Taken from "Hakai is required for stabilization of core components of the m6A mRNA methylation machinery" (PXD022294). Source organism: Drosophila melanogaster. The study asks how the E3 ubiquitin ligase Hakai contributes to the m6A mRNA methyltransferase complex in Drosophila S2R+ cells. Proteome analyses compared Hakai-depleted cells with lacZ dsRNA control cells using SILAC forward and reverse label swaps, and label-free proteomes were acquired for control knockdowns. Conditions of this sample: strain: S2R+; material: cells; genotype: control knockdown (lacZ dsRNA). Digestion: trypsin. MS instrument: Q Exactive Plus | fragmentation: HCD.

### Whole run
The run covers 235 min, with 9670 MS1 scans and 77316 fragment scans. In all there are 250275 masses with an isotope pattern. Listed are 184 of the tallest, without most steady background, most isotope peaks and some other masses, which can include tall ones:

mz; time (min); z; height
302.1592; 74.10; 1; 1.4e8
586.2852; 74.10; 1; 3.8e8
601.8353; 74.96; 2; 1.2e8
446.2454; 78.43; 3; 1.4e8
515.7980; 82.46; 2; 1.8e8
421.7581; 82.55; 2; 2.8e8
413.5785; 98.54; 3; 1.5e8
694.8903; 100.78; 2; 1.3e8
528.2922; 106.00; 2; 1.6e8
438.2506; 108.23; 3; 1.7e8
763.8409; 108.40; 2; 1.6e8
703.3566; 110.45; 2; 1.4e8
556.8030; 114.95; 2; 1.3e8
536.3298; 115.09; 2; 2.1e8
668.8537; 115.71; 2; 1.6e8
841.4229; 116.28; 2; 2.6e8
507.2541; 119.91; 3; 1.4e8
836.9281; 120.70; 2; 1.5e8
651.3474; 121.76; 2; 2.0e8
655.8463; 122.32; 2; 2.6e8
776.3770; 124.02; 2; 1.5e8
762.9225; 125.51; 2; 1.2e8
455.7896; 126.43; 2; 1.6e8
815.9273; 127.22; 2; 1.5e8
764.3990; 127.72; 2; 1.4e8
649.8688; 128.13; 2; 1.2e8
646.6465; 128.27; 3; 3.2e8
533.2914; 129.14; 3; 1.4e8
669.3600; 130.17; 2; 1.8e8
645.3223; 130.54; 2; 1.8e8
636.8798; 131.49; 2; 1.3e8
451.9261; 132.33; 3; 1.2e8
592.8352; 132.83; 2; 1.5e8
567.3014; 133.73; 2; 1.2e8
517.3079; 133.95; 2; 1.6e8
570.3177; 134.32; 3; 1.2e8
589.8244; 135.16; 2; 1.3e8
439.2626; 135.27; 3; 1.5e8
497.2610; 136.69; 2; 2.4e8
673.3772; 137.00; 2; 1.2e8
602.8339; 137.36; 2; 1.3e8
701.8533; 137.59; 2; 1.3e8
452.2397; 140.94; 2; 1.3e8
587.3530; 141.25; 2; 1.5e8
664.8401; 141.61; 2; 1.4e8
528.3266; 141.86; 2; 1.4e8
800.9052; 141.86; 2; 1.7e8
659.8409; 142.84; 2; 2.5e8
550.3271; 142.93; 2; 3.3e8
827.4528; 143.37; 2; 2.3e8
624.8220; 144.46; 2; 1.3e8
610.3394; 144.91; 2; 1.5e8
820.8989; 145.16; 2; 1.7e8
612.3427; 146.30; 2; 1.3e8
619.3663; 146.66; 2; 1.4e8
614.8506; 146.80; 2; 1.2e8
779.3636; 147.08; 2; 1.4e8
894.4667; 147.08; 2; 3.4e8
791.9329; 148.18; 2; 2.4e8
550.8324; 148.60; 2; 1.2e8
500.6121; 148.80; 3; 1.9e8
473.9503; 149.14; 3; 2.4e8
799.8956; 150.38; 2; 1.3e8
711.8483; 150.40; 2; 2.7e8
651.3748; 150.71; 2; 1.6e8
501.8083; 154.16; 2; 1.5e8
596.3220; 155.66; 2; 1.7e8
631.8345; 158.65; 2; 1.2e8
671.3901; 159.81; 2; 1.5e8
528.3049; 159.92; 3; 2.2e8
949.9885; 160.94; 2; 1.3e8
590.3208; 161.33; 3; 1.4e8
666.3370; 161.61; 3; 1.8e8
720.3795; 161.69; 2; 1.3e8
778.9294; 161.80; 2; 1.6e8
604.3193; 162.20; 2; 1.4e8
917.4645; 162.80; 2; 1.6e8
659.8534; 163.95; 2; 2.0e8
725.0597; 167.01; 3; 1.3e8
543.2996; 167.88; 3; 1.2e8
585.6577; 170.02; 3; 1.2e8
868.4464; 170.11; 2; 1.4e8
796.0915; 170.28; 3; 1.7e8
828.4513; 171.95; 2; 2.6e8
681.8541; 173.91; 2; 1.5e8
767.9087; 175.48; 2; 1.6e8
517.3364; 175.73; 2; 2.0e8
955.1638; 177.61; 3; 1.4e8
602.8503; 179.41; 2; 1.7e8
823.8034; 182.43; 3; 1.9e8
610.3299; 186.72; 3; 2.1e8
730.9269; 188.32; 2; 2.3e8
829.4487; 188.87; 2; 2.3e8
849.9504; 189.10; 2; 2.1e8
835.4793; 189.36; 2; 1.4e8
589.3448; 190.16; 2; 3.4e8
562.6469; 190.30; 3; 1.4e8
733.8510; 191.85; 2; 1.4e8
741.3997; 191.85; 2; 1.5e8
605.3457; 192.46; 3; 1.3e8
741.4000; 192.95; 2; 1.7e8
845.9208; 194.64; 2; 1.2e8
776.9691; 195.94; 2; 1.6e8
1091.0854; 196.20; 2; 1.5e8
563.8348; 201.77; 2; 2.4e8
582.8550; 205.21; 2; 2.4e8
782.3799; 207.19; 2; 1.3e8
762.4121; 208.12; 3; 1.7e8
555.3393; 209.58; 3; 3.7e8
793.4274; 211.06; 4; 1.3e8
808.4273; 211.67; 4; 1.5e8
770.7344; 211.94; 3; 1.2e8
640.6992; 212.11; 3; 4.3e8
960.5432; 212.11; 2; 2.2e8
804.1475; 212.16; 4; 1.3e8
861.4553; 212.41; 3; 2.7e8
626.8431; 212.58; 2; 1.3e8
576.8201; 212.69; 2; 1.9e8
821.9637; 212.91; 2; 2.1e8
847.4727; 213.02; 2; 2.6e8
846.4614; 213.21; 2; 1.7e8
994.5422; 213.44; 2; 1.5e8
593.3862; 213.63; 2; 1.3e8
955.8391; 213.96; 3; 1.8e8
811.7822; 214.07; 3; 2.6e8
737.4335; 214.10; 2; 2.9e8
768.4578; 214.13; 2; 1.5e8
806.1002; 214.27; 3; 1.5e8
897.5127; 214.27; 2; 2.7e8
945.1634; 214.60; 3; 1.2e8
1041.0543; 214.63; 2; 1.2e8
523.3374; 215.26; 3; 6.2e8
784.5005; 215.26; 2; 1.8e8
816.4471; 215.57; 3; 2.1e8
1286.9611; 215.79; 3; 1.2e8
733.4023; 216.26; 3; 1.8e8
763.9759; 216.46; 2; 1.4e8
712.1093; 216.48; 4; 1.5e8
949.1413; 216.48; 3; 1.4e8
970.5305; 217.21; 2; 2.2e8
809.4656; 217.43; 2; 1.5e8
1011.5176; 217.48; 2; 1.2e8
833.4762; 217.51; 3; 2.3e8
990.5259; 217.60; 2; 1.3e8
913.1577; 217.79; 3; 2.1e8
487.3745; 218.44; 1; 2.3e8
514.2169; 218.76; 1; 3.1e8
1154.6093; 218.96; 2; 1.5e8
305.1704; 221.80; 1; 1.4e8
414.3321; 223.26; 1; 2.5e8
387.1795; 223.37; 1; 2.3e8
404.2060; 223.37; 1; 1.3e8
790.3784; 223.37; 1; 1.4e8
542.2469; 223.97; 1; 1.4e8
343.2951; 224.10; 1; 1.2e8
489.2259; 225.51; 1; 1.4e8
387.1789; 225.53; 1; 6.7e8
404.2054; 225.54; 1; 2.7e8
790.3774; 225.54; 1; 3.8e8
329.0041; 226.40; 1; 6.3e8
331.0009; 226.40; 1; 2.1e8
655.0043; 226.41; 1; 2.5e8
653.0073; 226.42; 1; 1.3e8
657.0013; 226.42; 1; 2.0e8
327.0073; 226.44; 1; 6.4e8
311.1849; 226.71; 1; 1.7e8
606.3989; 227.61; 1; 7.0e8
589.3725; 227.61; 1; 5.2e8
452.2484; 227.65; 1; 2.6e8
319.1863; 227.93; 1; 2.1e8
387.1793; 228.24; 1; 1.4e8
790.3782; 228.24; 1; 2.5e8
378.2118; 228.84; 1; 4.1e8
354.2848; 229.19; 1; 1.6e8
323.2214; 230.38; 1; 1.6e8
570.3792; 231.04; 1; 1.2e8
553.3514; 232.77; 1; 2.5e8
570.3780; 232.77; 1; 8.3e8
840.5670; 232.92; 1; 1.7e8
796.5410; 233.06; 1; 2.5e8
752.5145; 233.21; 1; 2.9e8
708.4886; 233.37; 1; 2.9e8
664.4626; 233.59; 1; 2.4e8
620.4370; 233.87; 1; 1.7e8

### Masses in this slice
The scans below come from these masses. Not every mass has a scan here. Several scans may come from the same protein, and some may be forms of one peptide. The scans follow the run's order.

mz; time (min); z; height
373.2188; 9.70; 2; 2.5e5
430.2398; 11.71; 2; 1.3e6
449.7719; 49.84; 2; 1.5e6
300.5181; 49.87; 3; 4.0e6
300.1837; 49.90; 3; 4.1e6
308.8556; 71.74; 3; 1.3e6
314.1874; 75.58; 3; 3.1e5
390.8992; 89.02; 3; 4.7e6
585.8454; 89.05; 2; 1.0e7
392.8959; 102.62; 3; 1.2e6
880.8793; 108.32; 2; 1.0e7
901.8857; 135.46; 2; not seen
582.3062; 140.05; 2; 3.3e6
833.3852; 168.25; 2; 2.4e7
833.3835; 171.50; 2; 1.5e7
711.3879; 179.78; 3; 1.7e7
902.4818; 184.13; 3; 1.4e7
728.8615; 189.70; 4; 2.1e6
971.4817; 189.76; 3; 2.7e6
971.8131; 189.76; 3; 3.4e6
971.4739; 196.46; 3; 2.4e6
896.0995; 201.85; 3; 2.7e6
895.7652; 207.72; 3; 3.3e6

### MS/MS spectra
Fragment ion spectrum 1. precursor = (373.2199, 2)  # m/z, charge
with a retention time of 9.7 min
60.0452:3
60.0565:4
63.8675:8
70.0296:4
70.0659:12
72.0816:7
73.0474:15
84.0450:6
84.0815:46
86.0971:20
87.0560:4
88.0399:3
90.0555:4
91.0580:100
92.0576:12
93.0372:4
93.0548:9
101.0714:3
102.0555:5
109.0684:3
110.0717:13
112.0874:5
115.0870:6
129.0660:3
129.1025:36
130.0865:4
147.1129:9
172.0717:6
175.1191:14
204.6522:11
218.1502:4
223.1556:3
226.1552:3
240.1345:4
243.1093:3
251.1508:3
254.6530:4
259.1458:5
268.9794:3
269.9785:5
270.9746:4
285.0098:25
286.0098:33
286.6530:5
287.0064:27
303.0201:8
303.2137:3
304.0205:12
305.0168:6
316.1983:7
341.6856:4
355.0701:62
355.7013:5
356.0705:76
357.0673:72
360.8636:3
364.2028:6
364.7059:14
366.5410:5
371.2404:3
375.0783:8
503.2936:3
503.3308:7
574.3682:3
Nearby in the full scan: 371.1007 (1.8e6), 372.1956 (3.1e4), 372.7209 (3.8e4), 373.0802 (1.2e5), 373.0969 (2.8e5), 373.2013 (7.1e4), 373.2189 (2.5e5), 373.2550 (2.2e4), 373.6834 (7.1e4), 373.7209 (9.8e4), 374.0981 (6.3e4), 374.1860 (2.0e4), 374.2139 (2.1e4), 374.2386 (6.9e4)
Peak labels:
y1 +K 147.11
y2 +R 303.21
y4 +SI 503.33
y5 +A 574.37
y6^2 +G 316.20
b2 +NG 172.07
b3 +A 243.11
y1-H2O 129.10
y1-NH3 130.09
a1 87.06
precursor-NH3^2 364.71
immonium S 60.05
immonium K-NH3 84.08
immonium L/I 86.10
immonium R-NH3 112.09
First choice: NGASIRK [90%]
Protein: Dodeca-satellite-binding protein 1, isoform A (Dp1, Q7KN75)

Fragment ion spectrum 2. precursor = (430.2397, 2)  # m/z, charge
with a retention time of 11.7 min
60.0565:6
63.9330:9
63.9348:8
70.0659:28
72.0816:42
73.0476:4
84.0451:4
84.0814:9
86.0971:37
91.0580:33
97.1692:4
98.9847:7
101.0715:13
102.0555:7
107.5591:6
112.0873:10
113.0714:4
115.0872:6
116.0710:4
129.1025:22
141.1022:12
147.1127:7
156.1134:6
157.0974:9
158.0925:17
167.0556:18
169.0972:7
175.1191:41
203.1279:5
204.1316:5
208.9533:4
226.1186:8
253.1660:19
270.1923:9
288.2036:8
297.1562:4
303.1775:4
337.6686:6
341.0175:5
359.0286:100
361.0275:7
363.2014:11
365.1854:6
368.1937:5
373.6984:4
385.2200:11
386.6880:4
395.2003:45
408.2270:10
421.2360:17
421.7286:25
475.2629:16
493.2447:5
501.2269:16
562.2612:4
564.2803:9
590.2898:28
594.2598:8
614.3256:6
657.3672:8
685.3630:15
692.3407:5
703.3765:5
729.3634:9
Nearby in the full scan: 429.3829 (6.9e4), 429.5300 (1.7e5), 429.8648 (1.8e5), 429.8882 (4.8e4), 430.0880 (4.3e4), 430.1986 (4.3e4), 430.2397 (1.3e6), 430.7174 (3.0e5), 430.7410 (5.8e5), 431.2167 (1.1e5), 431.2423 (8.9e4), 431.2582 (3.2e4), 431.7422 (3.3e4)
Peak labels:
y1 +R 175.12
y3 +GA 303.18
y5 +AT 475.26
y6 +D 590.29
y7^2 +R 373.70
b2 +IR 270.19
b3 +D 385.22
b6 +ATG 614.33
b7 +A 685.36
y1-NH3 158.09
y7-NH3 729.36
y7-NH3^2 365.19
b2-NH3 253.17
b3-NH3 368.19
a7 657.37
precursor-H2O^2 421.24
precursor-NH3^2 421.73
immonium L/I 86.10
immonium R-NH3 112.09
First choice: IRDATGAR [99%]
Protein: Dodeca-satellite-binding protein 1, isoform A (Dp1, Q7KN75)

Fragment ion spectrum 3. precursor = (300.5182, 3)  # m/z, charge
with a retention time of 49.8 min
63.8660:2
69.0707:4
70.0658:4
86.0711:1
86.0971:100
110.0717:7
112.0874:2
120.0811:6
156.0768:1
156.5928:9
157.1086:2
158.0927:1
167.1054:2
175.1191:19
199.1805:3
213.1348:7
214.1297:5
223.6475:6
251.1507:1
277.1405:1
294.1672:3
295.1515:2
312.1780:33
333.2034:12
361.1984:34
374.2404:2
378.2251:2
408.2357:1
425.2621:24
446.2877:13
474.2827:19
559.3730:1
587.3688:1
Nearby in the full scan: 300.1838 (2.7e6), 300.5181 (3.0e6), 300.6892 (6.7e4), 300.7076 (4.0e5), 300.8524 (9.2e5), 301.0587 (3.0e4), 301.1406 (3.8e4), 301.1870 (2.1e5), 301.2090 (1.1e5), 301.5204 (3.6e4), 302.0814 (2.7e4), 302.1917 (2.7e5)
Peak labels:
y1 +R 175.12
y2 +H 312.18
y2^2 156.59
y3 +L 425.26
y3^2 213.13
b2 +RG 214.13
b3 +F 361.20
b4 +I 474.28
b5 +L 587.37
y1-H2O 157.11
y1-NH3 158.09
y2-H2O 294.17
y2-NH3 295.15
y3-NH3 408.24
a3 333.20
a4 446.29
a5 559.37
int. LH 251.15
immonium L/I 86.10
immonium H 110.07
immonium R-NH3 112.09
immonium F 120.08
First choice: RGFILHR via the M+1 peak [95%]
Protein: Dodeca-satellite-binding protein 1, isoform A (Dp1, Q7KN75)

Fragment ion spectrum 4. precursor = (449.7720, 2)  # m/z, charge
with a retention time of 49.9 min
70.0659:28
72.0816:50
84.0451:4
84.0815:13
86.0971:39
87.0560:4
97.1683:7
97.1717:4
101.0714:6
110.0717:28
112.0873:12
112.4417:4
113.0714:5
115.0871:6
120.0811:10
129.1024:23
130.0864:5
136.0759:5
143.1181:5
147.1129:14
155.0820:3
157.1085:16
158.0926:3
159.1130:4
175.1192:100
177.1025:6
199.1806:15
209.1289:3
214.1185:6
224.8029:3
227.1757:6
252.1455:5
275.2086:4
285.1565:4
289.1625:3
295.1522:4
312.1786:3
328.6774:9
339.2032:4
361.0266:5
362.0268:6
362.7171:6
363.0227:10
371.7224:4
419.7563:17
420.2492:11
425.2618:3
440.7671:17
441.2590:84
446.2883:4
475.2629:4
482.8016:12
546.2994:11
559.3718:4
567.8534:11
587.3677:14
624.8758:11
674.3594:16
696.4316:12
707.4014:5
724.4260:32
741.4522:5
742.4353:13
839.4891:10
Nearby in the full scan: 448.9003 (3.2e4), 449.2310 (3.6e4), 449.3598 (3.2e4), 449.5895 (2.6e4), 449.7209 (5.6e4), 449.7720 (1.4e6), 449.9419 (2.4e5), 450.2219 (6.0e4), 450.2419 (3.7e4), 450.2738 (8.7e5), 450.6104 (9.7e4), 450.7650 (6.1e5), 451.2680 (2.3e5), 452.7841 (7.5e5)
Peak labels:
y1 +R 175.12
y2 +H 312.18
y3 +L 425.26
y6 +GFI 742.44
y6^2 371.72
b5 587.37
b6 +H 724.43
b6^2 362.72
y1-H2O 157.11
y1-NH3 158.09
y2-NH3 295.15
b6-NH3 707.40
a5 559.37
a6 696.43
precursor-H2O^2 440.77
precursor-NH3^2 441.26
int. IL-CO 199.18
int. IL 227.18
immonium L/I 86.10
immonium H 110.07
immonium R-NH3 112.09
immonium F 120.08
First choice: RGFILHR [90%]
Protein: Dodeca-satellite-binding protein 1, isoform A (Dp1, Q7KN75)

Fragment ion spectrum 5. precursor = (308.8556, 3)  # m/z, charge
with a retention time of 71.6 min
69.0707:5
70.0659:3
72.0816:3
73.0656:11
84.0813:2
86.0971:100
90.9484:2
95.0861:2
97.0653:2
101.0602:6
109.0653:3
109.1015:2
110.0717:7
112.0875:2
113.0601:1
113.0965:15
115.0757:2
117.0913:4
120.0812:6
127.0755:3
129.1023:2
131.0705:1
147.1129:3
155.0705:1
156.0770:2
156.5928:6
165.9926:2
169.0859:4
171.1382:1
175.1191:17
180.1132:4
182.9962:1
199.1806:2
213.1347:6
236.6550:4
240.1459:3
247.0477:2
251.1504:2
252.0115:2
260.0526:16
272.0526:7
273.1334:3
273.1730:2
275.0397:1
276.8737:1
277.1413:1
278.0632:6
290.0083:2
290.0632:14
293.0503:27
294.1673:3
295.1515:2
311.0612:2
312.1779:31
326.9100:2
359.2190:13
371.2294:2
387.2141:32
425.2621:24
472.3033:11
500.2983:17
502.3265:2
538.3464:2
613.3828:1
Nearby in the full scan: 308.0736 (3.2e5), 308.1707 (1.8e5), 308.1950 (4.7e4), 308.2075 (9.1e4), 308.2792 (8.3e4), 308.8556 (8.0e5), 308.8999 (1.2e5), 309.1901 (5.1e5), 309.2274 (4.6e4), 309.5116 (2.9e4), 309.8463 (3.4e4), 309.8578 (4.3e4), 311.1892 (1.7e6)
Relative to scan 4, the neutral mass is about 26.02 Da heavier. The peaks in common include scan 4's y1, y2 and y3. Moved by the same mass: scan 4's b5 to 613.38.
Peak labels:
y1 +R 175.12
y2 +H 312.18
y2^2 156.59
y3 +L 425.26
y3^2 213.13
y4 +I 538.35
b2 +[Delta:H(2)C(2)]-RG 240.15
b3 +F 387.21
b4 +I 500.30
b5 +L 613.38
y2-H2O 294.17
y2-NH3 295.15
a3 359.22
a4 472.30
int. LH 251.15
immonium L/I 86.10
immonium H 110.07
immonium R-NH3 112.09
immonium F 120.08
First choice: [Delta:H(2)C(2)]-RGFILHR [80%]
Protein: Dodeca-satellite-binding protein 1, isoform A (Dp1, Q7KN75), if the peptide is right

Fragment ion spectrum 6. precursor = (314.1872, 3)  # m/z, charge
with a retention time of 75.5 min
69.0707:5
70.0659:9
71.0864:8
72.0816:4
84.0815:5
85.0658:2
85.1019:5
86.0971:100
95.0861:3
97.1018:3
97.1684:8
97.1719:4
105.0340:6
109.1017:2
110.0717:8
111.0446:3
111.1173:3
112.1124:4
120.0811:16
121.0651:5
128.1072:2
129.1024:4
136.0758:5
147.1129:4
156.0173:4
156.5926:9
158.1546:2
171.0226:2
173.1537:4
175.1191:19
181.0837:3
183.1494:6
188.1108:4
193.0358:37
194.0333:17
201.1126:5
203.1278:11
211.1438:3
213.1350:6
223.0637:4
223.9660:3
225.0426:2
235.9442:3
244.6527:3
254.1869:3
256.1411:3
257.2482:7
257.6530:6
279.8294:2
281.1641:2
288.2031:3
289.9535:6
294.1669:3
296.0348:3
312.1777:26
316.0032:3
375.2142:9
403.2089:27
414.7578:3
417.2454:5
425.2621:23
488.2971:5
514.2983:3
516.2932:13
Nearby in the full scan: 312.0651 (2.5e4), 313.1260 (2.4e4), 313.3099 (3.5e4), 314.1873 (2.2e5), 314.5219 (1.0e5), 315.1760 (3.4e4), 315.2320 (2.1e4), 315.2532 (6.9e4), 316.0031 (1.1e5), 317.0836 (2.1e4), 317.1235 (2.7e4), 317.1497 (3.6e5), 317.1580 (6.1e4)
Compared with scan 4, the neutral mass is about 42.01 Da heavier. The peaks in common include that scan's y1, y2 and y3.
Peak labels:
y1 +R 175.12
y2 +H 312.18
y2^2 156.59
y3 +L 425.26
y3^2 213.14
b2 +[Acetyl]-RG 256.14
b3 +F 403.21
b4 +I 516.29
y2-H2O 294.17
a3 375.21
a4 488.30
immonium L/I 86.10
immonium H 110.07
immonium F 120.08
First choice: [Acetyl]-RGFILHR [80%]
Protein: Dodeca-satellite-binding protein 1, isoform A (Dp1, Q7KN75), if the peptide is right

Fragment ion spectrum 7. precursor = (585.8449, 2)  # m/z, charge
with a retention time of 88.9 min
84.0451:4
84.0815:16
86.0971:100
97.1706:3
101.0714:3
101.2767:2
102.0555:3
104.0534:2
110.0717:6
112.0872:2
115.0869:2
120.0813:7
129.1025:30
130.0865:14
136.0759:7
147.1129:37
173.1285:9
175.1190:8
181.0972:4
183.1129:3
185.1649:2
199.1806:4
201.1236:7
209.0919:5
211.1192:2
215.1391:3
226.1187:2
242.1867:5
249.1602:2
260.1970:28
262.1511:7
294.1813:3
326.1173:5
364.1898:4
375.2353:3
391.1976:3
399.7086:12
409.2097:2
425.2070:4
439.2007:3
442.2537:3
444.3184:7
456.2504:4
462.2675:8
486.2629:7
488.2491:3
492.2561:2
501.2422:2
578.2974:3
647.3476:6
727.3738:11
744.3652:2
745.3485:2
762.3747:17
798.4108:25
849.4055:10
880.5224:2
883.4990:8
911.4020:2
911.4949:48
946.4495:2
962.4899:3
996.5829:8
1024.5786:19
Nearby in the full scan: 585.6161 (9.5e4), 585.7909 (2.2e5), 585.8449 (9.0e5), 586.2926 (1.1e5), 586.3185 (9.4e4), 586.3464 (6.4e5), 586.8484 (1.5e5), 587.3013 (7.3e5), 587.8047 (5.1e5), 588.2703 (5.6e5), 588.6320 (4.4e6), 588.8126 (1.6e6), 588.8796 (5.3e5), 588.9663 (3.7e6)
Peak labels:
y1 +K 147.11
y2 +I 260.20
y4 +AI 444.32
b6 727.37
b6^2 364.19
b7 +A 798.41
b7^2 399.71
b8 +I 911.49
b8^2 456.25
b9 +I 1024.58
y1-H2O 129.10
y1-NH3 130.09
y2-H2O 242.19
b2-NH3 211.12
b7-NH3^2 391.20
a8 883.50
a9 996.58
immonium E-H2O 84.05
immonium K-NH3 84.08
immonium L/I 86.10
immonium Q 101.07
immonium E 102.06
immonium R-NH3 112.09
First choice: AREQLEAIIK [90%]
Protein: Dodeca-satellite-binding protein 1, isoform A (Dp1, Q7KN75)

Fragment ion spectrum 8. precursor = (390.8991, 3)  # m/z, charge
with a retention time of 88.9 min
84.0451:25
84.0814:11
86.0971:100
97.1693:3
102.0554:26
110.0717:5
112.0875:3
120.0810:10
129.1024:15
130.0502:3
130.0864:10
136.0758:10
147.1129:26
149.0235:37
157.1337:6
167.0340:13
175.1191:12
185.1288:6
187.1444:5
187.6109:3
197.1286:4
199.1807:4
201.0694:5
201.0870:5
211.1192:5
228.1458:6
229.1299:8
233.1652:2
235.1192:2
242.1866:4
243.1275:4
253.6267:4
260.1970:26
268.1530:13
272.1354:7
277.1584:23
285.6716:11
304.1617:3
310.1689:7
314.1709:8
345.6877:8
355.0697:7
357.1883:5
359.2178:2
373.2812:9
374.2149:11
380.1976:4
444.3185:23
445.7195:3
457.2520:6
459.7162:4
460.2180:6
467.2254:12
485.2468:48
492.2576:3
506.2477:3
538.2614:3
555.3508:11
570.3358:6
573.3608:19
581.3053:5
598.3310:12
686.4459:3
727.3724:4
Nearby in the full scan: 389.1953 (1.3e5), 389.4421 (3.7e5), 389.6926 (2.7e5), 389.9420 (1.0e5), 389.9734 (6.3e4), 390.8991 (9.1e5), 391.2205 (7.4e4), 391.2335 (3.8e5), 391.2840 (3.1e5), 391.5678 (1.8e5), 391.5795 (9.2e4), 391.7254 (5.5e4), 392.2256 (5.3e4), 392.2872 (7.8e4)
The same neutral mass as scan 7, in a different charge state and at about the same time. Recurring here: scan 7's b6, y1, y2 and y4.
Peak labels:
y1 +K 147.11
y2 +I 260.20
y3 +I 373.28
y3^2 187.14
y4 +A 444.32
y5 +E 573.36
y6 +L 686.45
b2 +AR 228.15
b3 +E 357.19
b4 +Q 485.25
b4^2 243.13
b5 +L 598.33
b6 +E 727.37
y1-H2O 129.10
y1-NH3 130.09
y2-H2O 242.19
y5-H2O 555.35
b2-NH3 211.12
b5-NH3 581.31
a4 457.25
a5 570.34
int. AI-CO 157.13
int. AI 185.13
int. EA 201.09
int. LEA 314.17
immonium E-H2O 84.05
immonium K-NH3 84.08
immonium L/I 86.10
immonium E 102.06
immonium R-NH3 112.09
First choice: AREQLEAIIK [99%]
Protein: Dodeca-satellite-binding protein 1, isoform A (Dp1, Q7KN75)

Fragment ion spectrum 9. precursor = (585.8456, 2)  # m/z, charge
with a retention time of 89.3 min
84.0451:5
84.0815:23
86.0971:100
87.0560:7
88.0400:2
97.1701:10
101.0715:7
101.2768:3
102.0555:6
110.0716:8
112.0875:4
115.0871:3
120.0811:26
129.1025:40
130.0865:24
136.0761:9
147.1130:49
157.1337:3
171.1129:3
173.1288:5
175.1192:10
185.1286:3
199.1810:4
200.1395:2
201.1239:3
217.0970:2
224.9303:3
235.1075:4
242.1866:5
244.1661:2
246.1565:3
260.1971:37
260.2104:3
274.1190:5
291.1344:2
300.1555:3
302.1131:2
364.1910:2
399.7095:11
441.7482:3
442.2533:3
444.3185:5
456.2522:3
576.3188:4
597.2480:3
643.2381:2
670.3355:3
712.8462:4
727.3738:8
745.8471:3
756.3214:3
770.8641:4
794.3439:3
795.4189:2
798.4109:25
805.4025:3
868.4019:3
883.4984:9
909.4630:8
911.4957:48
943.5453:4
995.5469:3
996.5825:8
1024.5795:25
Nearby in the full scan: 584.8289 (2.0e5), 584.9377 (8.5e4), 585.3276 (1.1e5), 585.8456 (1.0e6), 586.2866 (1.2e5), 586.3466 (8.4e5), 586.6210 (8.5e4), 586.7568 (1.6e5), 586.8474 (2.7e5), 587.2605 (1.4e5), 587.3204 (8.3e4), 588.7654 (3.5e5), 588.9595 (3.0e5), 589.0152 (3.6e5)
The same neutral mass as scan 8, in a different charge state and at about the same time. Shared peaks include that scan's b6, y1, y2 and y4.
Peak labels:
y1 +K 147.11
y2 +I 260.20
y4 +AI 444.32
y8 943.55
b6 727.37
b6^2 364.19
b7 +A 798.41
b7^2 399.71
b8 +I 911.50
b8^2 456.25
b9 +I 1024.58
y1-H2O 129.10
y1-NH3 130.09
y2-H2O 242.19
a8 883.50
a9 996.58
int. AI-CO 157.13
int. AI 185.13
immonium E-H2O 84.05
immonium K-NH3 84.08
immonium L/I 86.10
immonium Q 101.07
immonium E 102.06
immonium R-NH3 112.09
First choice: AREQLEAIIK [95%]
Protein: Dodeca-satellite-binding protein 1, isoform A (Dp1, Q7KN75)

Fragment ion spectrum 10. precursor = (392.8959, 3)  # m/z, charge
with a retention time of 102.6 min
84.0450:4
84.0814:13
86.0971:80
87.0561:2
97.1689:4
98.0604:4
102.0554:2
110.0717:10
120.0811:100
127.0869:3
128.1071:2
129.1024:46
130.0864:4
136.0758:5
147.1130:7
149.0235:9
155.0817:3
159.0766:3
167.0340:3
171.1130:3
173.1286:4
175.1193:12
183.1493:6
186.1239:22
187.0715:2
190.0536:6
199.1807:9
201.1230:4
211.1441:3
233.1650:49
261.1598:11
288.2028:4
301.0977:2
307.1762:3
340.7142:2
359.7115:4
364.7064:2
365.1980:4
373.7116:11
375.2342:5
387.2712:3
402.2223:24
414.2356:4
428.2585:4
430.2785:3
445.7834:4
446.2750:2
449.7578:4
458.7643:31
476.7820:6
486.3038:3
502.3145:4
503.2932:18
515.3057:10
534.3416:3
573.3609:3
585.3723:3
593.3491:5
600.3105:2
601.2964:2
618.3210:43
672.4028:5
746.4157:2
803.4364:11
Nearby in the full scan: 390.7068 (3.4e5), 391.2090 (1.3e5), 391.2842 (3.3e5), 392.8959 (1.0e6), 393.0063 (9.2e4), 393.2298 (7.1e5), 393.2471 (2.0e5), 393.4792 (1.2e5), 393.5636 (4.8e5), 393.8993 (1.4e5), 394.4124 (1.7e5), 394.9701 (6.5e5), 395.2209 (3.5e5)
Peak labels:
y1 +R 175.12
y2 +I 288.20
y3 +S 375.23
y4 +A 446.28
y5 +G 503.29
y6 +N[Deamidated] 618.32
y7 +K 746.42
y7^2 373.71
y8 +G 803.44
y8^2 402.22
y9^2 +I 458.76
y10^2 +L 515.31
b2 +FL 261.16
y4-H2O 428.26
y6-H2O 600.31
y6-NH3 601.30
y7-H2O^2 364.71
y7-NH3^2 365.20
y9-H2O^2 449.76
a2 233.17
int. AS 159.08
int. IG 171.11
int. SI-CO 173.13
int. GK 186.12
int. SI 201.12
int. IGKN[Deamidated] 414.24
immonium K-NH3 84.08
immonium L/I 86.10
immonium F 120.08
First choice: FLIGKN[Deamidated]GASIR [99%]
Protein: Dodeca-satellite-binding protein 1, isoform A (Dp1, Q7KN75)

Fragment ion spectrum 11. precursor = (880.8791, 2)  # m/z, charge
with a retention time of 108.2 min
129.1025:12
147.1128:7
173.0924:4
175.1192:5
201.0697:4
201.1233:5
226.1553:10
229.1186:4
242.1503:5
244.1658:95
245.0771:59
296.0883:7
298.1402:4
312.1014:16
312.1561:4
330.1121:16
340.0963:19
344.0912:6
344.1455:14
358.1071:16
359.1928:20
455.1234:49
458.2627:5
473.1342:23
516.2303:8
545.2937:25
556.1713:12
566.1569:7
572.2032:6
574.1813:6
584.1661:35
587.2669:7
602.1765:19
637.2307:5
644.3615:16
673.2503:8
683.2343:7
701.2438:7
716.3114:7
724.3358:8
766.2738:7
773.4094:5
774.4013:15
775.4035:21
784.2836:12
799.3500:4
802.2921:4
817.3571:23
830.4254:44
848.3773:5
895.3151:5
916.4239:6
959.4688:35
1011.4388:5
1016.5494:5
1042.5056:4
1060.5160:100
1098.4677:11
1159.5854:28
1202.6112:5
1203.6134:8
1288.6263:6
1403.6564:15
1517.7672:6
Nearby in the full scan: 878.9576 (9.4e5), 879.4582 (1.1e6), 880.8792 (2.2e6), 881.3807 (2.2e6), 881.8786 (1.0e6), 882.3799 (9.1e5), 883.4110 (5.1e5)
Peak labels:
y1 +K 147.11
y2 +P 244.17
y3 +D 359.19
y4 +V 458.26
y5 +S 545.29
y6 +V 644.36
y7 +E 773.41
y8 +G 830.43
y9 +E 959.47
y10 +T 1060.52
y11 +V 1159.59
y12 +E 1288.63
y13 +D 1403.66
b2 +EC[Nethylmaleimide] 358.11
b3 +D 473.13
b4 +E 602.18
b5 +V 701.24
b6 +T 802.29
y1-H2O 129.10
y2-H2O 226.16
y10-H2O 1042.51
b2-H2O 340.10
b3-H2O 455.12
b4-H2O 584.17
b5-H2O 683.23
b6-H2O 784.28
a2 330.11
a4 574.18
a5 673.25
int. VT 201.12
int. EV 229.12
int. DE 245.08
int. VDP 312.16
int. C[Nethylmaleimide]D 344.09
int. DEV 344.15
int. C[Nethylmaleimide]DEV 572.20
First choice: EC[Nethylmaleimide]DEVTEGEVSVDPK [99%]
Protein: Dodeca-satellite-binding protein 1, isoform A (Dp1, Q7KN75)

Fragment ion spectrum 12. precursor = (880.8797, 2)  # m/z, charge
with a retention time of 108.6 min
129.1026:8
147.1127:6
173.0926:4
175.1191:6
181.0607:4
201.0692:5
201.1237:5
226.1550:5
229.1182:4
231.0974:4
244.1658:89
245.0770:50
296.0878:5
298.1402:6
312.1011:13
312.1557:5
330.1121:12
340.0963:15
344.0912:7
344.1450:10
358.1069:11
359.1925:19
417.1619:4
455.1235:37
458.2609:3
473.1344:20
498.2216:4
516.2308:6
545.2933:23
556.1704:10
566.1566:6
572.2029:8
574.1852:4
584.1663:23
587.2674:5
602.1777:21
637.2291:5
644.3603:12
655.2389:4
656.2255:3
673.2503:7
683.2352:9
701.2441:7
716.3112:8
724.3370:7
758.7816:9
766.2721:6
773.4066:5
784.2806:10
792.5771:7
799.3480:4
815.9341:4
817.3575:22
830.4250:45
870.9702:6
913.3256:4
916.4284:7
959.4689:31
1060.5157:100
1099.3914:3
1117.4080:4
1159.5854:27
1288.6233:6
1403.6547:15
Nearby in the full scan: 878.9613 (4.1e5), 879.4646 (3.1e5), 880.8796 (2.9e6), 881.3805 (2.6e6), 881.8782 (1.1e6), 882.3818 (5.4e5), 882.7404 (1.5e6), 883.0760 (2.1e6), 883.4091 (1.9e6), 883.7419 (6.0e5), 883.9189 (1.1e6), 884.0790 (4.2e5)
Same precursor as scan 11 and at about the same time. Shared peaks include scan 11's y6, y7, y8, y9, y10, y11, y12 and y13.
Peak labels:
y1 +K 147.11
y2 +P 244.17
y3 +D 359.19
y4 +V 458.26
y5 +S 545.29
y6 +V 644.36
y7 +E 773.41
y8 +G 830.43
y9 +E 959.47
y10 +T 1060.52
y11 +V 1159.59
y12 +E 1288.62
y13 +D 1403.65
b2 +EC[Nethylmaleimide] 358.11
b3 +D 473.13
b4 +E 602.18
b5 +V 701.24
b9 1117.41
y1-H2O 129.10
y2-H2O 226.16
b2-H2O 340.10
b3-H2O 455.12
b4-H2O 584.17
b5-H2O 683.24
b6-H2O 784.28
b7-H2O 913.33
b9-H2O 1099.39
a2 330.11
a4 574.19
a5 673.25
int. VT 201.12
int. EV 229.12
int. TE 231.10
int. DE 245.08
int. VDP 312.16
int. C[Nethylmaleimide]D 344.09
int. DEV 344.15
int. TEGE 417.16
int. C[Nethylmaleimide]DEV 572.20
First choice: EC[Nethylmaleimide]DEVTEGEVSVDPK [99%]
Protein: Dodeca-satellite-binding protein 1, isoform A (Dp1, Q7KN75)

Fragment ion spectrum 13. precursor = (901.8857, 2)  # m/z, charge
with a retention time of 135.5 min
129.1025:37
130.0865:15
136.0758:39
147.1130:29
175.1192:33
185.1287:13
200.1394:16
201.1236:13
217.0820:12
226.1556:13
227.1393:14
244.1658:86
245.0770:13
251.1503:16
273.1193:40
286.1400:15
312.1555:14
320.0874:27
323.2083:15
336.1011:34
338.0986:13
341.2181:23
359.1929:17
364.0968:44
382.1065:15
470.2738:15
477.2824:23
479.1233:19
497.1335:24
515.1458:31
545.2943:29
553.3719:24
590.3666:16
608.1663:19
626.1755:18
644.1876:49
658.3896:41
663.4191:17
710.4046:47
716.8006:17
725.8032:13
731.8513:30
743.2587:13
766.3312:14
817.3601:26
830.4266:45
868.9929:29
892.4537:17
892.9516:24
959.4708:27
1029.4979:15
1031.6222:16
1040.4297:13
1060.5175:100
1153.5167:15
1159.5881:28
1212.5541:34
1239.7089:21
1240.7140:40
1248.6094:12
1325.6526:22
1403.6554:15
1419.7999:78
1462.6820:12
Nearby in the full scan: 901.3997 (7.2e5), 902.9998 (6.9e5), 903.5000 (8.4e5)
Compared with scan 12, this peptide measures about 42.01 Da heavier. Shared peaks include scan 12's y2, y3, y5, y8, y9, y10, y11 and y13. Moved by the same mass: that scan's b3 to 515.15, b4 to 644.19, b5 to 743.26.
Peak labels:
y1 +K 147.11
y2 +P 244.17
y3 +D 359.19
y5 +SV 545.29
y8 +GEV 830.43
y9 +E 959.47
y10 +T 1060.52
y11 +V 1159.59
y13 +DE 1403.66
b3 +[Acetyl]-EC[Nethylmaleimide]D 515.15
b4 +E 644.19
b5 +V 743.26
y1-H2O 129.10
y1-NH3 130.09
y2-H2O 226.16
y2-NH3 227.14
b2-H2O 382.11
b3-H2O 497.13
b4-H2O 626.18
int. GEV 286.14
int. VDP 312.16
First choice: [Acetyl]-EC[Nethylmaleimide]DEVTEGEVSVDPK [80%]
Protein: Dodeca-satellite-binding protein 1, isoform A (Dp1, Q7KN75), if the peptide is right

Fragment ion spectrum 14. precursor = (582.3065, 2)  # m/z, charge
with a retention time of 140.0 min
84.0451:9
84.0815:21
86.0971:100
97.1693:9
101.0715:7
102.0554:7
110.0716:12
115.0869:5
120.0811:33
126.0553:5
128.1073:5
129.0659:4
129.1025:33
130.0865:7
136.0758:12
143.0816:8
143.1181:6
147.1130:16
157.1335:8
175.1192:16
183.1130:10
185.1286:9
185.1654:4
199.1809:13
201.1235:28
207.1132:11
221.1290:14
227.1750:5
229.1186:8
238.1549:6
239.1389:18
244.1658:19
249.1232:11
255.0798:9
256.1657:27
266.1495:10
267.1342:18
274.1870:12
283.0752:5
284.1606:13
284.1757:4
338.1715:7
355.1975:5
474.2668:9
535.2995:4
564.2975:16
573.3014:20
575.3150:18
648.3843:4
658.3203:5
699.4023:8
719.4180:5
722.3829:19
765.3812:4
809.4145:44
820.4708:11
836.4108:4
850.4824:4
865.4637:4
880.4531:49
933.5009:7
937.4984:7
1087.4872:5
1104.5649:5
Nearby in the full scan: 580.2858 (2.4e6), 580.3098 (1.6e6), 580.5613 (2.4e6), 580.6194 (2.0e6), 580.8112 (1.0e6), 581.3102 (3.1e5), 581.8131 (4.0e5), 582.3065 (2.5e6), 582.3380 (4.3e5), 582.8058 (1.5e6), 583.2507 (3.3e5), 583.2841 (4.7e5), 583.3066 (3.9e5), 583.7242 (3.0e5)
Peak labels: none
First choice: no reliable match

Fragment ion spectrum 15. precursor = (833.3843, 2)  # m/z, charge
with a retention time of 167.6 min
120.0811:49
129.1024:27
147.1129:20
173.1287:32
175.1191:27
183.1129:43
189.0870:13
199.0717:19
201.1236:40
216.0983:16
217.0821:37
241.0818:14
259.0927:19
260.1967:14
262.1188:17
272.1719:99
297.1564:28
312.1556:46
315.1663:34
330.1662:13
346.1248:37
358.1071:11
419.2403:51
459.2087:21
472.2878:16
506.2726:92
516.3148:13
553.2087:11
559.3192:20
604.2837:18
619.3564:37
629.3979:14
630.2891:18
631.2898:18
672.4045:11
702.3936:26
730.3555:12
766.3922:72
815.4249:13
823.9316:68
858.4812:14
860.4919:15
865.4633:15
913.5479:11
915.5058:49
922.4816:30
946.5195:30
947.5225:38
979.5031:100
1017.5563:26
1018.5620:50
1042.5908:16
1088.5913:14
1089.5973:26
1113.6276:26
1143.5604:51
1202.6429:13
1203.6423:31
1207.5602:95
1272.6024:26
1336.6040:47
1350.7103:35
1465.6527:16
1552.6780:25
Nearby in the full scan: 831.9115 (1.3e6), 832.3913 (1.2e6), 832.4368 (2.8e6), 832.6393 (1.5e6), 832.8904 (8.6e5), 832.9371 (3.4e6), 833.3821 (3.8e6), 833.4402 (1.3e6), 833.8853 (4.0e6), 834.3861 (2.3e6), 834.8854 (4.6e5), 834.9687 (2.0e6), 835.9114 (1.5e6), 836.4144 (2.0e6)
Peak labels:
y1 +R 175.12
y2 +P 272.17
y3 +F 419.24
y4 +S 506.27
y5 +I 619.36
y6 +M[Oxidation] 766.39
y7 +V 865.46
y8 +G 922.48
y9 +G 979.50
y10 +C[Nethylmaleimide] 1207.56
y10^2 604.28
y11 +E 1336.60
y12 +E 1465.65
y13 +S 1552.68
b2 +IS 201.12
b3 +E 330.17
b4 +E 459.21
y6-CH4SO 702.39
y8-CH4SO 858.48
y9-CH4SO 915.51
y10-CH4SO 1143.56
y11-CH4SO 1272.60
b2-H2O 183.11
b3-H2O 312.16
a2 173.13
int. SE-CO 189.09
int. SE-H2O 199.07
int. SE 217.08
int. EE-H2O 241.08
int. EE 259.09
int. SEE 346.12
int. EC[Nethylmaleimide] 358.11
immonium F 120.08
First choice: ISEEC[Nethylmaleimide]GGVM[Oxidation]ISFPR [99%]
Protein: Dodeca-satellite-binding protein 1, isoform A (Dp1, Q7KN75)
Probable second peptide in the scan: QSVFNAASTELQQLK, 2+, precursor 832.44. Ions: y1 147.11, b2 216.10, y2 260.20, b3 315.17, y4 516.31, y5 629.40, y8 946.52, y9 1017.56, y10 1088.59, y11 1202.64

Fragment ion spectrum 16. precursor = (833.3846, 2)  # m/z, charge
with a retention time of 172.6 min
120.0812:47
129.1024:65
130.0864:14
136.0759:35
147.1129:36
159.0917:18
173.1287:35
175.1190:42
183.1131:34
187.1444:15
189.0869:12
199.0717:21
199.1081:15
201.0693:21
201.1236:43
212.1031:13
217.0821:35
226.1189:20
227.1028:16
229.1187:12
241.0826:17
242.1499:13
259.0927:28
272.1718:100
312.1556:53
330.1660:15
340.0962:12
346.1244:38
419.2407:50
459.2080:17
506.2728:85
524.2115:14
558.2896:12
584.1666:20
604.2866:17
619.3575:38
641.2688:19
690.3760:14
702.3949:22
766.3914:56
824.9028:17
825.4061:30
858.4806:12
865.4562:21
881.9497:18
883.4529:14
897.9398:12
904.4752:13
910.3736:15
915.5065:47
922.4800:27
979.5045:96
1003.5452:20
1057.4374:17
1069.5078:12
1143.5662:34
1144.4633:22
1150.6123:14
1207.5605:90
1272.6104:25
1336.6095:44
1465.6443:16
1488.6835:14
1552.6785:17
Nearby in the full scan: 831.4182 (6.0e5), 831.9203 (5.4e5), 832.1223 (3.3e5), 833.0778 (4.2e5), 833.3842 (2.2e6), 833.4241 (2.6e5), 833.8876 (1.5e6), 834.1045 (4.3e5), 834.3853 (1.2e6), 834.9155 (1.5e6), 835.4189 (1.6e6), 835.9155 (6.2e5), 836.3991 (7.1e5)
Same precursor as scan 15, but 5 min later. The peaks in common include that scan's y7, y8, y9, y10, y10^2, y11, y12 and y13.
Peak labels:
y1 +R 175.12
y2 +P 272.17
y3 +F 419.24
y4 +S 506.27
y5 +I 619.36
y6 +M[Oxidation] 766.39
y7 +V 865.46
y8 +G 922.48
y9 +G 979.50
y10 +C[Nethylmaleimide] 1207.56
y10^2 604.29
y11 +E 1336.61
y12 +E 1465.64
y13 +S 1552.68
b2 +IS 201.12
b3 +E 330.17
b4 +E 459.21
y6-CH4SO 702.39
y8-CH4SO 858.48
y8-H2O 904.48
y9-CH4SO 915.51
y10-CH4SO 1143.57
y11-CH4SO 1272.61
y13-CH4SO 1488.68
b2-H2O 183.11
b3-H2O 312.16
a2 173.13
int. SE-CO 189.09
int. SE-H2O 199.07
int. SE 217.08
int. EE-H2O 241.08
int. EE 259.09
int. SEE 346.12
immonium F 120.08
First choice: ISEEC[Nethylmaleimide]GGVM[Oxidation]ISFPR [99%]
Protein: Dodeca-satellite-binding protein 1, isoform A (Dp1, Q7KN75)

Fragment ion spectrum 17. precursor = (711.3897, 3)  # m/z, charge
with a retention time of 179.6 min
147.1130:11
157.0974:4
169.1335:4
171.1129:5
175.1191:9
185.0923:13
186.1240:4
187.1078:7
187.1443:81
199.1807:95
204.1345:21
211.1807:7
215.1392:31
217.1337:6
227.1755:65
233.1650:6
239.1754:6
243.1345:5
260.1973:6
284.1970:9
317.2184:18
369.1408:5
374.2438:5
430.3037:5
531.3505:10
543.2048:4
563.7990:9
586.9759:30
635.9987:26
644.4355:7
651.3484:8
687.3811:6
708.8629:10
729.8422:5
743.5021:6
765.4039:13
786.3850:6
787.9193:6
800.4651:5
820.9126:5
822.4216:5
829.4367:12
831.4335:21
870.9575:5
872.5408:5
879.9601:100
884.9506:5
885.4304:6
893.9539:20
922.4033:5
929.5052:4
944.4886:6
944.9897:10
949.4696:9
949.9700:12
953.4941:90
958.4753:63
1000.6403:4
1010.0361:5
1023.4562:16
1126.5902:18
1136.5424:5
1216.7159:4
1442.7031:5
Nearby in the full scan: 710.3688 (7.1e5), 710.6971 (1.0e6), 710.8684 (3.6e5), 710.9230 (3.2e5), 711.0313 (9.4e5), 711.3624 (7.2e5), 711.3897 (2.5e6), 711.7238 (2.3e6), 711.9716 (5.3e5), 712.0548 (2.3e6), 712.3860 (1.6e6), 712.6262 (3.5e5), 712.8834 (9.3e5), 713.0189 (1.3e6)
Peak labels:
y1 +K 147.11
y2 +G 204.13
y3 +I 317.22
y4 +I 430.30
y5 +T 531.35
y6 +I 644.44
y7 +V 743.50
y8 +E 872.54
y9 +K 1000.64
y11 +TD 1216.72
y14^2 +NED 787.92
y15^2 +S 831.43
y16^2 +P 879.96
y16^3 586.98
y17^2 +F 953.49
y17^3 636.00
y18^2 +I 1010.04
b2 +II 227.18
b3 +F 374.24
y2-H2O 186.12
y2-NH3 187.11
y15-H2O^2 822.42
y16-H2O^2 870.96
y17-H2O^2 944.49
y17-NH3^2 944.99
a2 199.18
int. PS-CO 157.10
int. PS 185.09
int. IT-CO 187.14
int. IT 215.14
int. PSNED 543.20
First choice: IIFPSNEDTDKEVITIIGK [99%]
Protein: Dodeca-satellite-binding protein 1, isoform A (Dp1, Q7KN75)
Probable second peptide in the scan: LGLITC[Nethylmaleimide]QDLYR, 2+, precursor 710.37. Ions: b2 171.11, y1 175.12, b3 284.20, y6 922.40, y7 1023.46, y8 1136.54

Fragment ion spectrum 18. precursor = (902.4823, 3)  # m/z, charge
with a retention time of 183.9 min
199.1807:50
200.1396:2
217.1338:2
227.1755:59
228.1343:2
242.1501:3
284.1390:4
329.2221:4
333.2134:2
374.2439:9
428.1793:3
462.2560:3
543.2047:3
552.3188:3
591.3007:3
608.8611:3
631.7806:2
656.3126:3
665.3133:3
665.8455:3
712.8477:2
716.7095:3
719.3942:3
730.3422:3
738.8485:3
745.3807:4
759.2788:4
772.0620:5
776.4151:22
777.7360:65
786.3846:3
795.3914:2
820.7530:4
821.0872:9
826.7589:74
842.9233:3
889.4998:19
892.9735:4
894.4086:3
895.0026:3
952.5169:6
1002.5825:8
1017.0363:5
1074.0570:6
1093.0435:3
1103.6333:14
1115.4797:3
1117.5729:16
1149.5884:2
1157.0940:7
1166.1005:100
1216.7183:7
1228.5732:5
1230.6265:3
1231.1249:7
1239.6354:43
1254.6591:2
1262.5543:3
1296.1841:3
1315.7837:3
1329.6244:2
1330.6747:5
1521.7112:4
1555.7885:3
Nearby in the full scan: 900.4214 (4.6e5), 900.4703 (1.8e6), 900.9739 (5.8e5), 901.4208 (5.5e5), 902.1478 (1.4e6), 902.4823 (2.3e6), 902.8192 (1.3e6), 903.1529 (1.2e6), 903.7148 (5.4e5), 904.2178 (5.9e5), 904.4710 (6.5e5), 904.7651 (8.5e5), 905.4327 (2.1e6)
Peak labels:
y3 +SVK 333.21
y4 +E 462.26
y5 +E 591.30
y6 +K 719.39
y7 +G 776.42
y8 +I 889.50
y9 +I 1002.58
y10 +T 1103.63
y10^2 552.32
y11 +I 1216.72
y11^2 608.86
y12 +V 1315.78
y16^2 895.00
y17^2 +D 952.52
y18^2 +E 1017.04
y19^2 +N 1074.06
y20^2 +S 1117.57
y21^2 +P 1166.10
y21^3 777.74
y22^2 +F 1239.64
y22^3 826.76
y23^2 +I 1296.18
b2 +II 227.18
b3 +F 374.24
y21-H2O^2 1157.09
y22-H2O^2 1230.63
y22-NH3^2 1231.12
b10-NH3 1115.48
b15-H2O^2 842.92
a2 199.18
int. PSNE 428.18
int. PSNED 543.20
First choice: IIFPSNEDTDKEVITIIGKEESVK via the M+1 peak [99%]
Protein: Dodeca-satellite-binding protein 1, isoform A (Dp1, Q7KN75)

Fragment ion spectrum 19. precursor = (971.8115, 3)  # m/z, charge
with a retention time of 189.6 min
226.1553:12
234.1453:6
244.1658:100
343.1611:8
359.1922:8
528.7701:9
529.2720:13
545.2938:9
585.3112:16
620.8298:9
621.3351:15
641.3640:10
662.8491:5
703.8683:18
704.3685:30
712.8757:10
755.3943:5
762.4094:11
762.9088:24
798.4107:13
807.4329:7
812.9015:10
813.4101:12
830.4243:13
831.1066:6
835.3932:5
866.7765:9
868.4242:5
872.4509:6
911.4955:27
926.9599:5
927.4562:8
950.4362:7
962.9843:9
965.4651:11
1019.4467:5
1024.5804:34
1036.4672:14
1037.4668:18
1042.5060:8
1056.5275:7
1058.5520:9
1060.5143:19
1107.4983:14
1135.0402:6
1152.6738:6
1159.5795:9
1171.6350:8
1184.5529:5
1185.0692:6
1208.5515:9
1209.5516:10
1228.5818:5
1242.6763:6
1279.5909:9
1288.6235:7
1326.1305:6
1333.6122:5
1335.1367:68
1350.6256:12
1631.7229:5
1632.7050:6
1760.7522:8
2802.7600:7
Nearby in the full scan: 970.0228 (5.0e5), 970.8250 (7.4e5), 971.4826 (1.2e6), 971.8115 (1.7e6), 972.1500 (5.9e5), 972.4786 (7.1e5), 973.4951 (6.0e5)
Peak labels:
y2 +PK 244.17
y3 +D 359.19
y5 +SV 545.29
y8 +GEV 830.42
y10 +TE 1060.51
y11 +V 1159.58
y12 +E 1288.62
y14 +C[Nethylmaleimide]D 1631.72
y15 +E 1760.75
b7 798.41
b8 +I 911.50
b9 +I 1024.58
b10 +K 1152.67
b11^2 +E 641.36
b12^2 +C[Nethylmaleimide] 755.39
b13^2 +D 812.90
b15^2 +EV 926.96
b19^2 1135.04
b23^2 1335.14
y2-H2O 226.16
y10-H2O 1042.51
b14-H2O^2 868.42
b23-H2O^2 1326.13
precursor-H2O^3 965.47
b13^2+i 813.41
b15^2+i 927.46
First choice: AREQLEAIIKEC[Nethylmaleimide]DEVTEGEVSVDPK via the M+1 peak [99%]
Protein: Dodeca-satellite-binding protein 1, isoform A (Dp1, Q7KN75)

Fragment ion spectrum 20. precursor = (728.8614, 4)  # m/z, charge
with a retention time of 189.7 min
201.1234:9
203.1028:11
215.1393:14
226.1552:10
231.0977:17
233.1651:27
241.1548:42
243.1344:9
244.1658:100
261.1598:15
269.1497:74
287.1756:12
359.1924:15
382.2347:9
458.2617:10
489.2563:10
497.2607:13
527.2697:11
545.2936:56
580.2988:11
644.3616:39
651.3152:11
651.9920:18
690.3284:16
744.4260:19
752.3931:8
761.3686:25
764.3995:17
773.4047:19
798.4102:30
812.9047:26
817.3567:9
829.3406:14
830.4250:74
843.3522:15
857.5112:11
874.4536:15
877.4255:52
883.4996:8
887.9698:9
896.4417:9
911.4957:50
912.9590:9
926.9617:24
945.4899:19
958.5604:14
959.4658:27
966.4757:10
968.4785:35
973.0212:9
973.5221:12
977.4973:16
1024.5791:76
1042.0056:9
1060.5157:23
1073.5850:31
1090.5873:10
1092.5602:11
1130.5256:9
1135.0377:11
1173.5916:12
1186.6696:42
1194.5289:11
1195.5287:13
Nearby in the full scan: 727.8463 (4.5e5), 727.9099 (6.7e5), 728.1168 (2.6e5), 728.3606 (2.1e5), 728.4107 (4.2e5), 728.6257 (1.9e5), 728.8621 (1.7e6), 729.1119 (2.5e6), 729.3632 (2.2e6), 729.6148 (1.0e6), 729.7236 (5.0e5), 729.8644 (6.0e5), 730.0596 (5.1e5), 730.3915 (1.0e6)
Compared with scan 12, the neutral mass is about 1151.67 Da heavier. Shared peaks include scan 12's y3, y4, y5, y6, y7, y8, y9 and y10.
Peak labels:
y2 +PK 244.17
y3 +D 359.19
y4 +V 458.26
y5 +S 545.29
y6 +V 644.36
y7 +E 773.40
y8 +G 830.43
y9 +E 959.47
y10 +T 1060.52
y11^2 +V 580.30
b7 798.41
b8 +I 911.50
b9 +I 1024.58
b13^2 812.90
b14^2 +E 877.43
b15^2 +V 926.96
b16^3 +T 651.99
b17^2 +E 1042.01
b19^2 +GE 1135.04
y2-H2O 226.16
b16-H2O^2 968.48
a8 883.50
int. VT 201.12
int. TE-CO 203.10
int. LE-CO 215.14
int. TE 231.10
int. LE 243.13
First choice: AREQLEAIIKEC[Nethylmaleimide]DEVTEGEVSVDPK [99%]
Protein: Dodeca-satellite-binding protein 1, isoform A (Dp1, Q7KN75)

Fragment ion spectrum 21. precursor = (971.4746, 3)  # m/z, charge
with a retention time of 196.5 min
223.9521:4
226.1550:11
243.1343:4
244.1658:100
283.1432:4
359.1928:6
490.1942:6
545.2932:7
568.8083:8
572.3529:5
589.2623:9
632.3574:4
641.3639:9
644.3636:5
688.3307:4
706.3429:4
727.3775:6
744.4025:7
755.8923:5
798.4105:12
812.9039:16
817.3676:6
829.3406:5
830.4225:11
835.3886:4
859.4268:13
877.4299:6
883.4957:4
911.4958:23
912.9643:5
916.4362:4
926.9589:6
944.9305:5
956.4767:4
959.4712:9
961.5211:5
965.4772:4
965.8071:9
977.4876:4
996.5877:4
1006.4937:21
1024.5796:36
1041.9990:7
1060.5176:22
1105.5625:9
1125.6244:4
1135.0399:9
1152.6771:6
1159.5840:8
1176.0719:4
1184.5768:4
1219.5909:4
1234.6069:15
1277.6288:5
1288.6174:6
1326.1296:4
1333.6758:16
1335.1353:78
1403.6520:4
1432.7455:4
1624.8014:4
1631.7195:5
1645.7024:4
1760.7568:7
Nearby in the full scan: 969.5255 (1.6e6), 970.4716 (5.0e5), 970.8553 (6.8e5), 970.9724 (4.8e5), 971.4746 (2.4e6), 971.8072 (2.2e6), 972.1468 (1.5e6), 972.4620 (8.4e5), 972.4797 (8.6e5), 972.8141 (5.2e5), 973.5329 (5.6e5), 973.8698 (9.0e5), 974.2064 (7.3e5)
Same neutral mass as scan 20, at another charge, but 7 min later. Recurring here: that scan's b19^2, y2, y3, y5, y6, y8, y9 and y10.
Peak labels:
y2 +PK 244.17
y3 +D 359.19
y5 +SV 545.29
y6 +V 644.36
y8 +GE 830.42
y9 +E 959.47
y10 +T 1060.52
y11 +V 1159.58
y12 +E 1288.62
y13 +D 1403.65
y14 +C[Nethylmaleimide] 1631.72
y15 +E 1760.76
y16^2 +K 944.93
b6 727.38
b7 +A 798.41
b8 +I 911.50
b9 +I 1024.58
b10 +K 1152.68
b11^2 +E 641.36
b13 +C[Nethylmaleimide]D 1624.80
b13^2 812.90
b14^2 +E 877.43
b15^2 +V 926.96
b16^2 +T 977.49
b17^2 +E 1042.00
b19^2 +GE 1135.04
b20^2 +V 1184.58
b22^2 +SV 1277.63
b23^2 +D 1335.14
y2-H2O 226.16
b11-H2O^2 632.36
b20-NH3^2 1176.07
b23-H2O^2 1326.13
a8 883.50
a9 996.59
precursor-H2O^3 965.48
precursor-NH3^3 965.81
int. LE 243.13
First choice: AREQLEAIIKEC[Nethylmaleimide]DEVTEGEVSVDPK [99%]
Protein: Dodeca-satellite-binding protein 1, isoform A (Dp1, Q7KN75)

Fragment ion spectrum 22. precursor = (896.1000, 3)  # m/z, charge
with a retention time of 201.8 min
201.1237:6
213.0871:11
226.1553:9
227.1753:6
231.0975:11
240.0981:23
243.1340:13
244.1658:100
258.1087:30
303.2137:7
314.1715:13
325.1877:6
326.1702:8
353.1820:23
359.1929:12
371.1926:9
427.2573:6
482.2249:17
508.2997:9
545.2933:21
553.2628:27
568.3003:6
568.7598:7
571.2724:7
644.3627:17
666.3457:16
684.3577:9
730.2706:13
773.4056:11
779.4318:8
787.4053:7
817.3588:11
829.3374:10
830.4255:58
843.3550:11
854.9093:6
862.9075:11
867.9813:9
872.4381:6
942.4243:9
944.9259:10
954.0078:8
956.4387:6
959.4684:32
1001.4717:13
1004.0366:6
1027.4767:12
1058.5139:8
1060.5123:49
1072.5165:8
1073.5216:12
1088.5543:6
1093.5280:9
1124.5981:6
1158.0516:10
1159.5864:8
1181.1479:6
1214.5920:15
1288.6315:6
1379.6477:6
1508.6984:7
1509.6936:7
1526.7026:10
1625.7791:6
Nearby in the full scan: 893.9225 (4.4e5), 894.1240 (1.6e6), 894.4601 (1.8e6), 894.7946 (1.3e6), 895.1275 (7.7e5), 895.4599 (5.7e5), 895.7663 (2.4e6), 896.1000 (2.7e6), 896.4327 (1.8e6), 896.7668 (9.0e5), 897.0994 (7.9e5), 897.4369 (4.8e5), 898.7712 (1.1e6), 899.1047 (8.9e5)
Peak labels:
y2 +PK 244.17
y3 +D 359.19
y5 +SV 545.29
y6 +V 644.36
y7 +E 773.41
y8 +G 830.43
y9 +E 959.47
y10 +T 1060.51
y11 +V 1159.59
y12 +E 1288.63
y16^2 944.93
y17^2 +I 1001.47
y19^2 +AI 1093.53
y20^2 +E 1158.05
y21^2 +L 1214.59
b2 +EQ 258.11
b3 +L 371.19
b5 +EA 571.27
b6 +I 684.36
b12 1526.70
b13 +V 1625.78
y2-H2O 226.16
y6-NH3^2 314.17
b2-H2O 240.10
b3-H2O 353.18
b4-H2O 482.22
b5-H2O 553.26
b6-H2O 666.35
b7-H2O 779.43
b11-H2O 1379.65
b12-H2O 1508.70
b14-H2O^2 854.91
int. VT 201.12
int. DP 213.09
int. II 227.18
int. TE 231.10
int. LE 243.13
int. LEAI 427.26
b12-H2O+i 1509.69
First choice: EQLEAIIKEC[Nethylmaleimide]DEVTEGEVSVDPK via the M+1 peak [99%]
Protein: Dodeca-satellite-binding protein 1, isoform A (Dp1, Q7KN75)

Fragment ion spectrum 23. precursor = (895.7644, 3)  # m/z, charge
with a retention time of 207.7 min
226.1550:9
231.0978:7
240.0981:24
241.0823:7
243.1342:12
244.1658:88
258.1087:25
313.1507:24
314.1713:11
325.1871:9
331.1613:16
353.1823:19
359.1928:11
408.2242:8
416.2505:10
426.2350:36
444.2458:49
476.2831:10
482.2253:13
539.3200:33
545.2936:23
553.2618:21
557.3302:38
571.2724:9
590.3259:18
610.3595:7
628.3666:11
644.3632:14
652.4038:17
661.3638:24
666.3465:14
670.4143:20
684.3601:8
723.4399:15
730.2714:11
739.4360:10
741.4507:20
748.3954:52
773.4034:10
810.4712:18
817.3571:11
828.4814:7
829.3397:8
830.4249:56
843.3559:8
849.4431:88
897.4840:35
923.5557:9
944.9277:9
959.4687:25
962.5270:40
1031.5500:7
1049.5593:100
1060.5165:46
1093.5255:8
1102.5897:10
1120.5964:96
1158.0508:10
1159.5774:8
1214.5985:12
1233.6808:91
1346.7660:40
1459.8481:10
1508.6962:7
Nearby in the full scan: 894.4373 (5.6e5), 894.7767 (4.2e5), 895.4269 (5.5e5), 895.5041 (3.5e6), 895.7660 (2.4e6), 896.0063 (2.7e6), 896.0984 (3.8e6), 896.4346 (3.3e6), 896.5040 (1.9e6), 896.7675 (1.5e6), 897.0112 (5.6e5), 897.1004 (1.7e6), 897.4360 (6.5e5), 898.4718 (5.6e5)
Against scan 21, the neutral mass is about 227.13 Da lighter. Shared peaks include scan 21's y3, y5, y6, y8, y9, y10, y11 and y16^2. Moved by the same mass: scan 21's b7 to 571.27 (b5 here), b8 to 684.36 (b6 here).
Peak labels:
y2 +PK 244.17
y3 +D 359.19
y5 +SV 545.29
y6 +V 644.36
y7 +E 773.40
y8 +G 830.42
y9 +E 959.47
y10 +T 1060.52
y11 +V 1159.58
y16^2 944.93
y19^2 +AII 1093.53
y20^2 +E 1158.05
y21^2 +L 1214.60
b2 +EQ 258.11
b5 +LEA 571.27
b6 +I 684.36
y2-H2O 226.16
y6-NH3^2 314.17
b2-H2O 240.10
b2-NH3 241.08
b3-H2O 353.18
b4-H2O 482.23
b5-H2O 553.26
b6-H2O 666.35
b12-H2O 1508.70
First choice: EQLEAIIKEC[Nethylmaleimide]DEVTEGEVSVDPK [99%]
Protein: Dodeca-satellite-binding protein 1, isoform A (Dp1, Q7KN75)
Probable second peptide in the scan: SATALILASLTSANSTIR, 2+, precursor 895.50. Ions: b4 331.16, b5 444.25, y4 476.28, b6 557.33, y5 590.33, y6 661.36, b7 670.41, b8 741.45, y7 748.40, b9 828.48, y8 849.44, y9 962.53, y10 1049.56, y11 1120.60, y12 1233.68, y13 1346.77, y14 1459.85

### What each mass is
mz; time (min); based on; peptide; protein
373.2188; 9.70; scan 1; NGASIRK; Dp1
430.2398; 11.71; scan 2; IRDATGAR; Dp1
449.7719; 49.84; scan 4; RGFILHR; Dp1
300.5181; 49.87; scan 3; RGFILHR via the M+1 peak; Dp1
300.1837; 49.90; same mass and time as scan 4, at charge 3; RGFILHR; Dp1
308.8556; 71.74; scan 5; [Delta:H(2)C(2)]-RGFILHR (uncertain); Dp1, if the peptide is right
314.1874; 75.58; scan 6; [Acetyl]-RGFILHR (uncertain); Dp1, if the peptide is right
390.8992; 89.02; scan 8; AREQLEAIIK; Dp1
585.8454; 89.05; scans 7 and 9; AREQLEAIIK; Dp1
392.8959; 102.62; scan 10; FLIGKN[Deamidated]GASIR; Dp1
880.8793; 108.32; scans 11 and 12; EC[Nethylmaleimide]DEVTEGEVSVDPK; Dp1
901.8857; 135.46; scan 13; [Acetyl]-EC[Nethylmaleimide]DEVTEGEVSVDPK (uncertain); Dp1, if the peptide is right
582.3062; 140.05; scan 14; unknown; -
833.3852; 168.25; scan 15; ISEEC[Nethylmaleimide]GGVM[Oxidation]ISFPR; Dp1
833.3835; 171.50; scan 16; ISEEC[Nethylmaleimide]GGVM[Oxidation]ISFPR; Dp1
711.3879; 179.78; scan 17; IIFPSNEDTDKEVITIIGK; Dp1
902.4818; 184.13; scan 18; IIFPSNEDTDKEVITIIGKEESVK via the M+1 peak; Dp1
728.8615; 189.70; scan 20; AREQLEAIIKEC[Nethylmaleimide]DEVTEGEVSVDPK; Dp1
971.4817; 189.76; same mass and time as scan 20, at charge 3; AREQLEAIIKEC[Nethylmaleimide]DEVTEGEVSVDPK; Dp1
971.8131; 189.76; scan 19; AREQLEAIIKEC[Nethylmaleimide]DEVTEGEVSVDPK via the M+1 peak; Dp1
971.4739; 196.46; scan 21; AREQLEAIIKEC[Nethylmaleimide]DEVTEGEVSVDPK; Dp1
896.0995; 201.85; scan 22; EQLEAIIKEC[Nethylmaleimide]DEVTEGEVSVDPK via the M+1 peak; Dp1
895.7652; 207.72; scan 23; EQLEAIIKEC[Nethylmaleimide]DEVTEGEVSVDPK; Dp1

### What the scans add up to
- Scans 1, 2, 3, 4, 7, 8, 9, 10, 11, 12, 15, 16, 17, 18, 19, 20, 21, 22 and 23: 11 peptides of Dodeca-satellite-binding protein 1, isoform A (Dp1, Q7KN75). These scans cover residues 756-799, 801-825 and 834-854 of its 1301 residues. Scans 5, 6 and 13 may belong here too.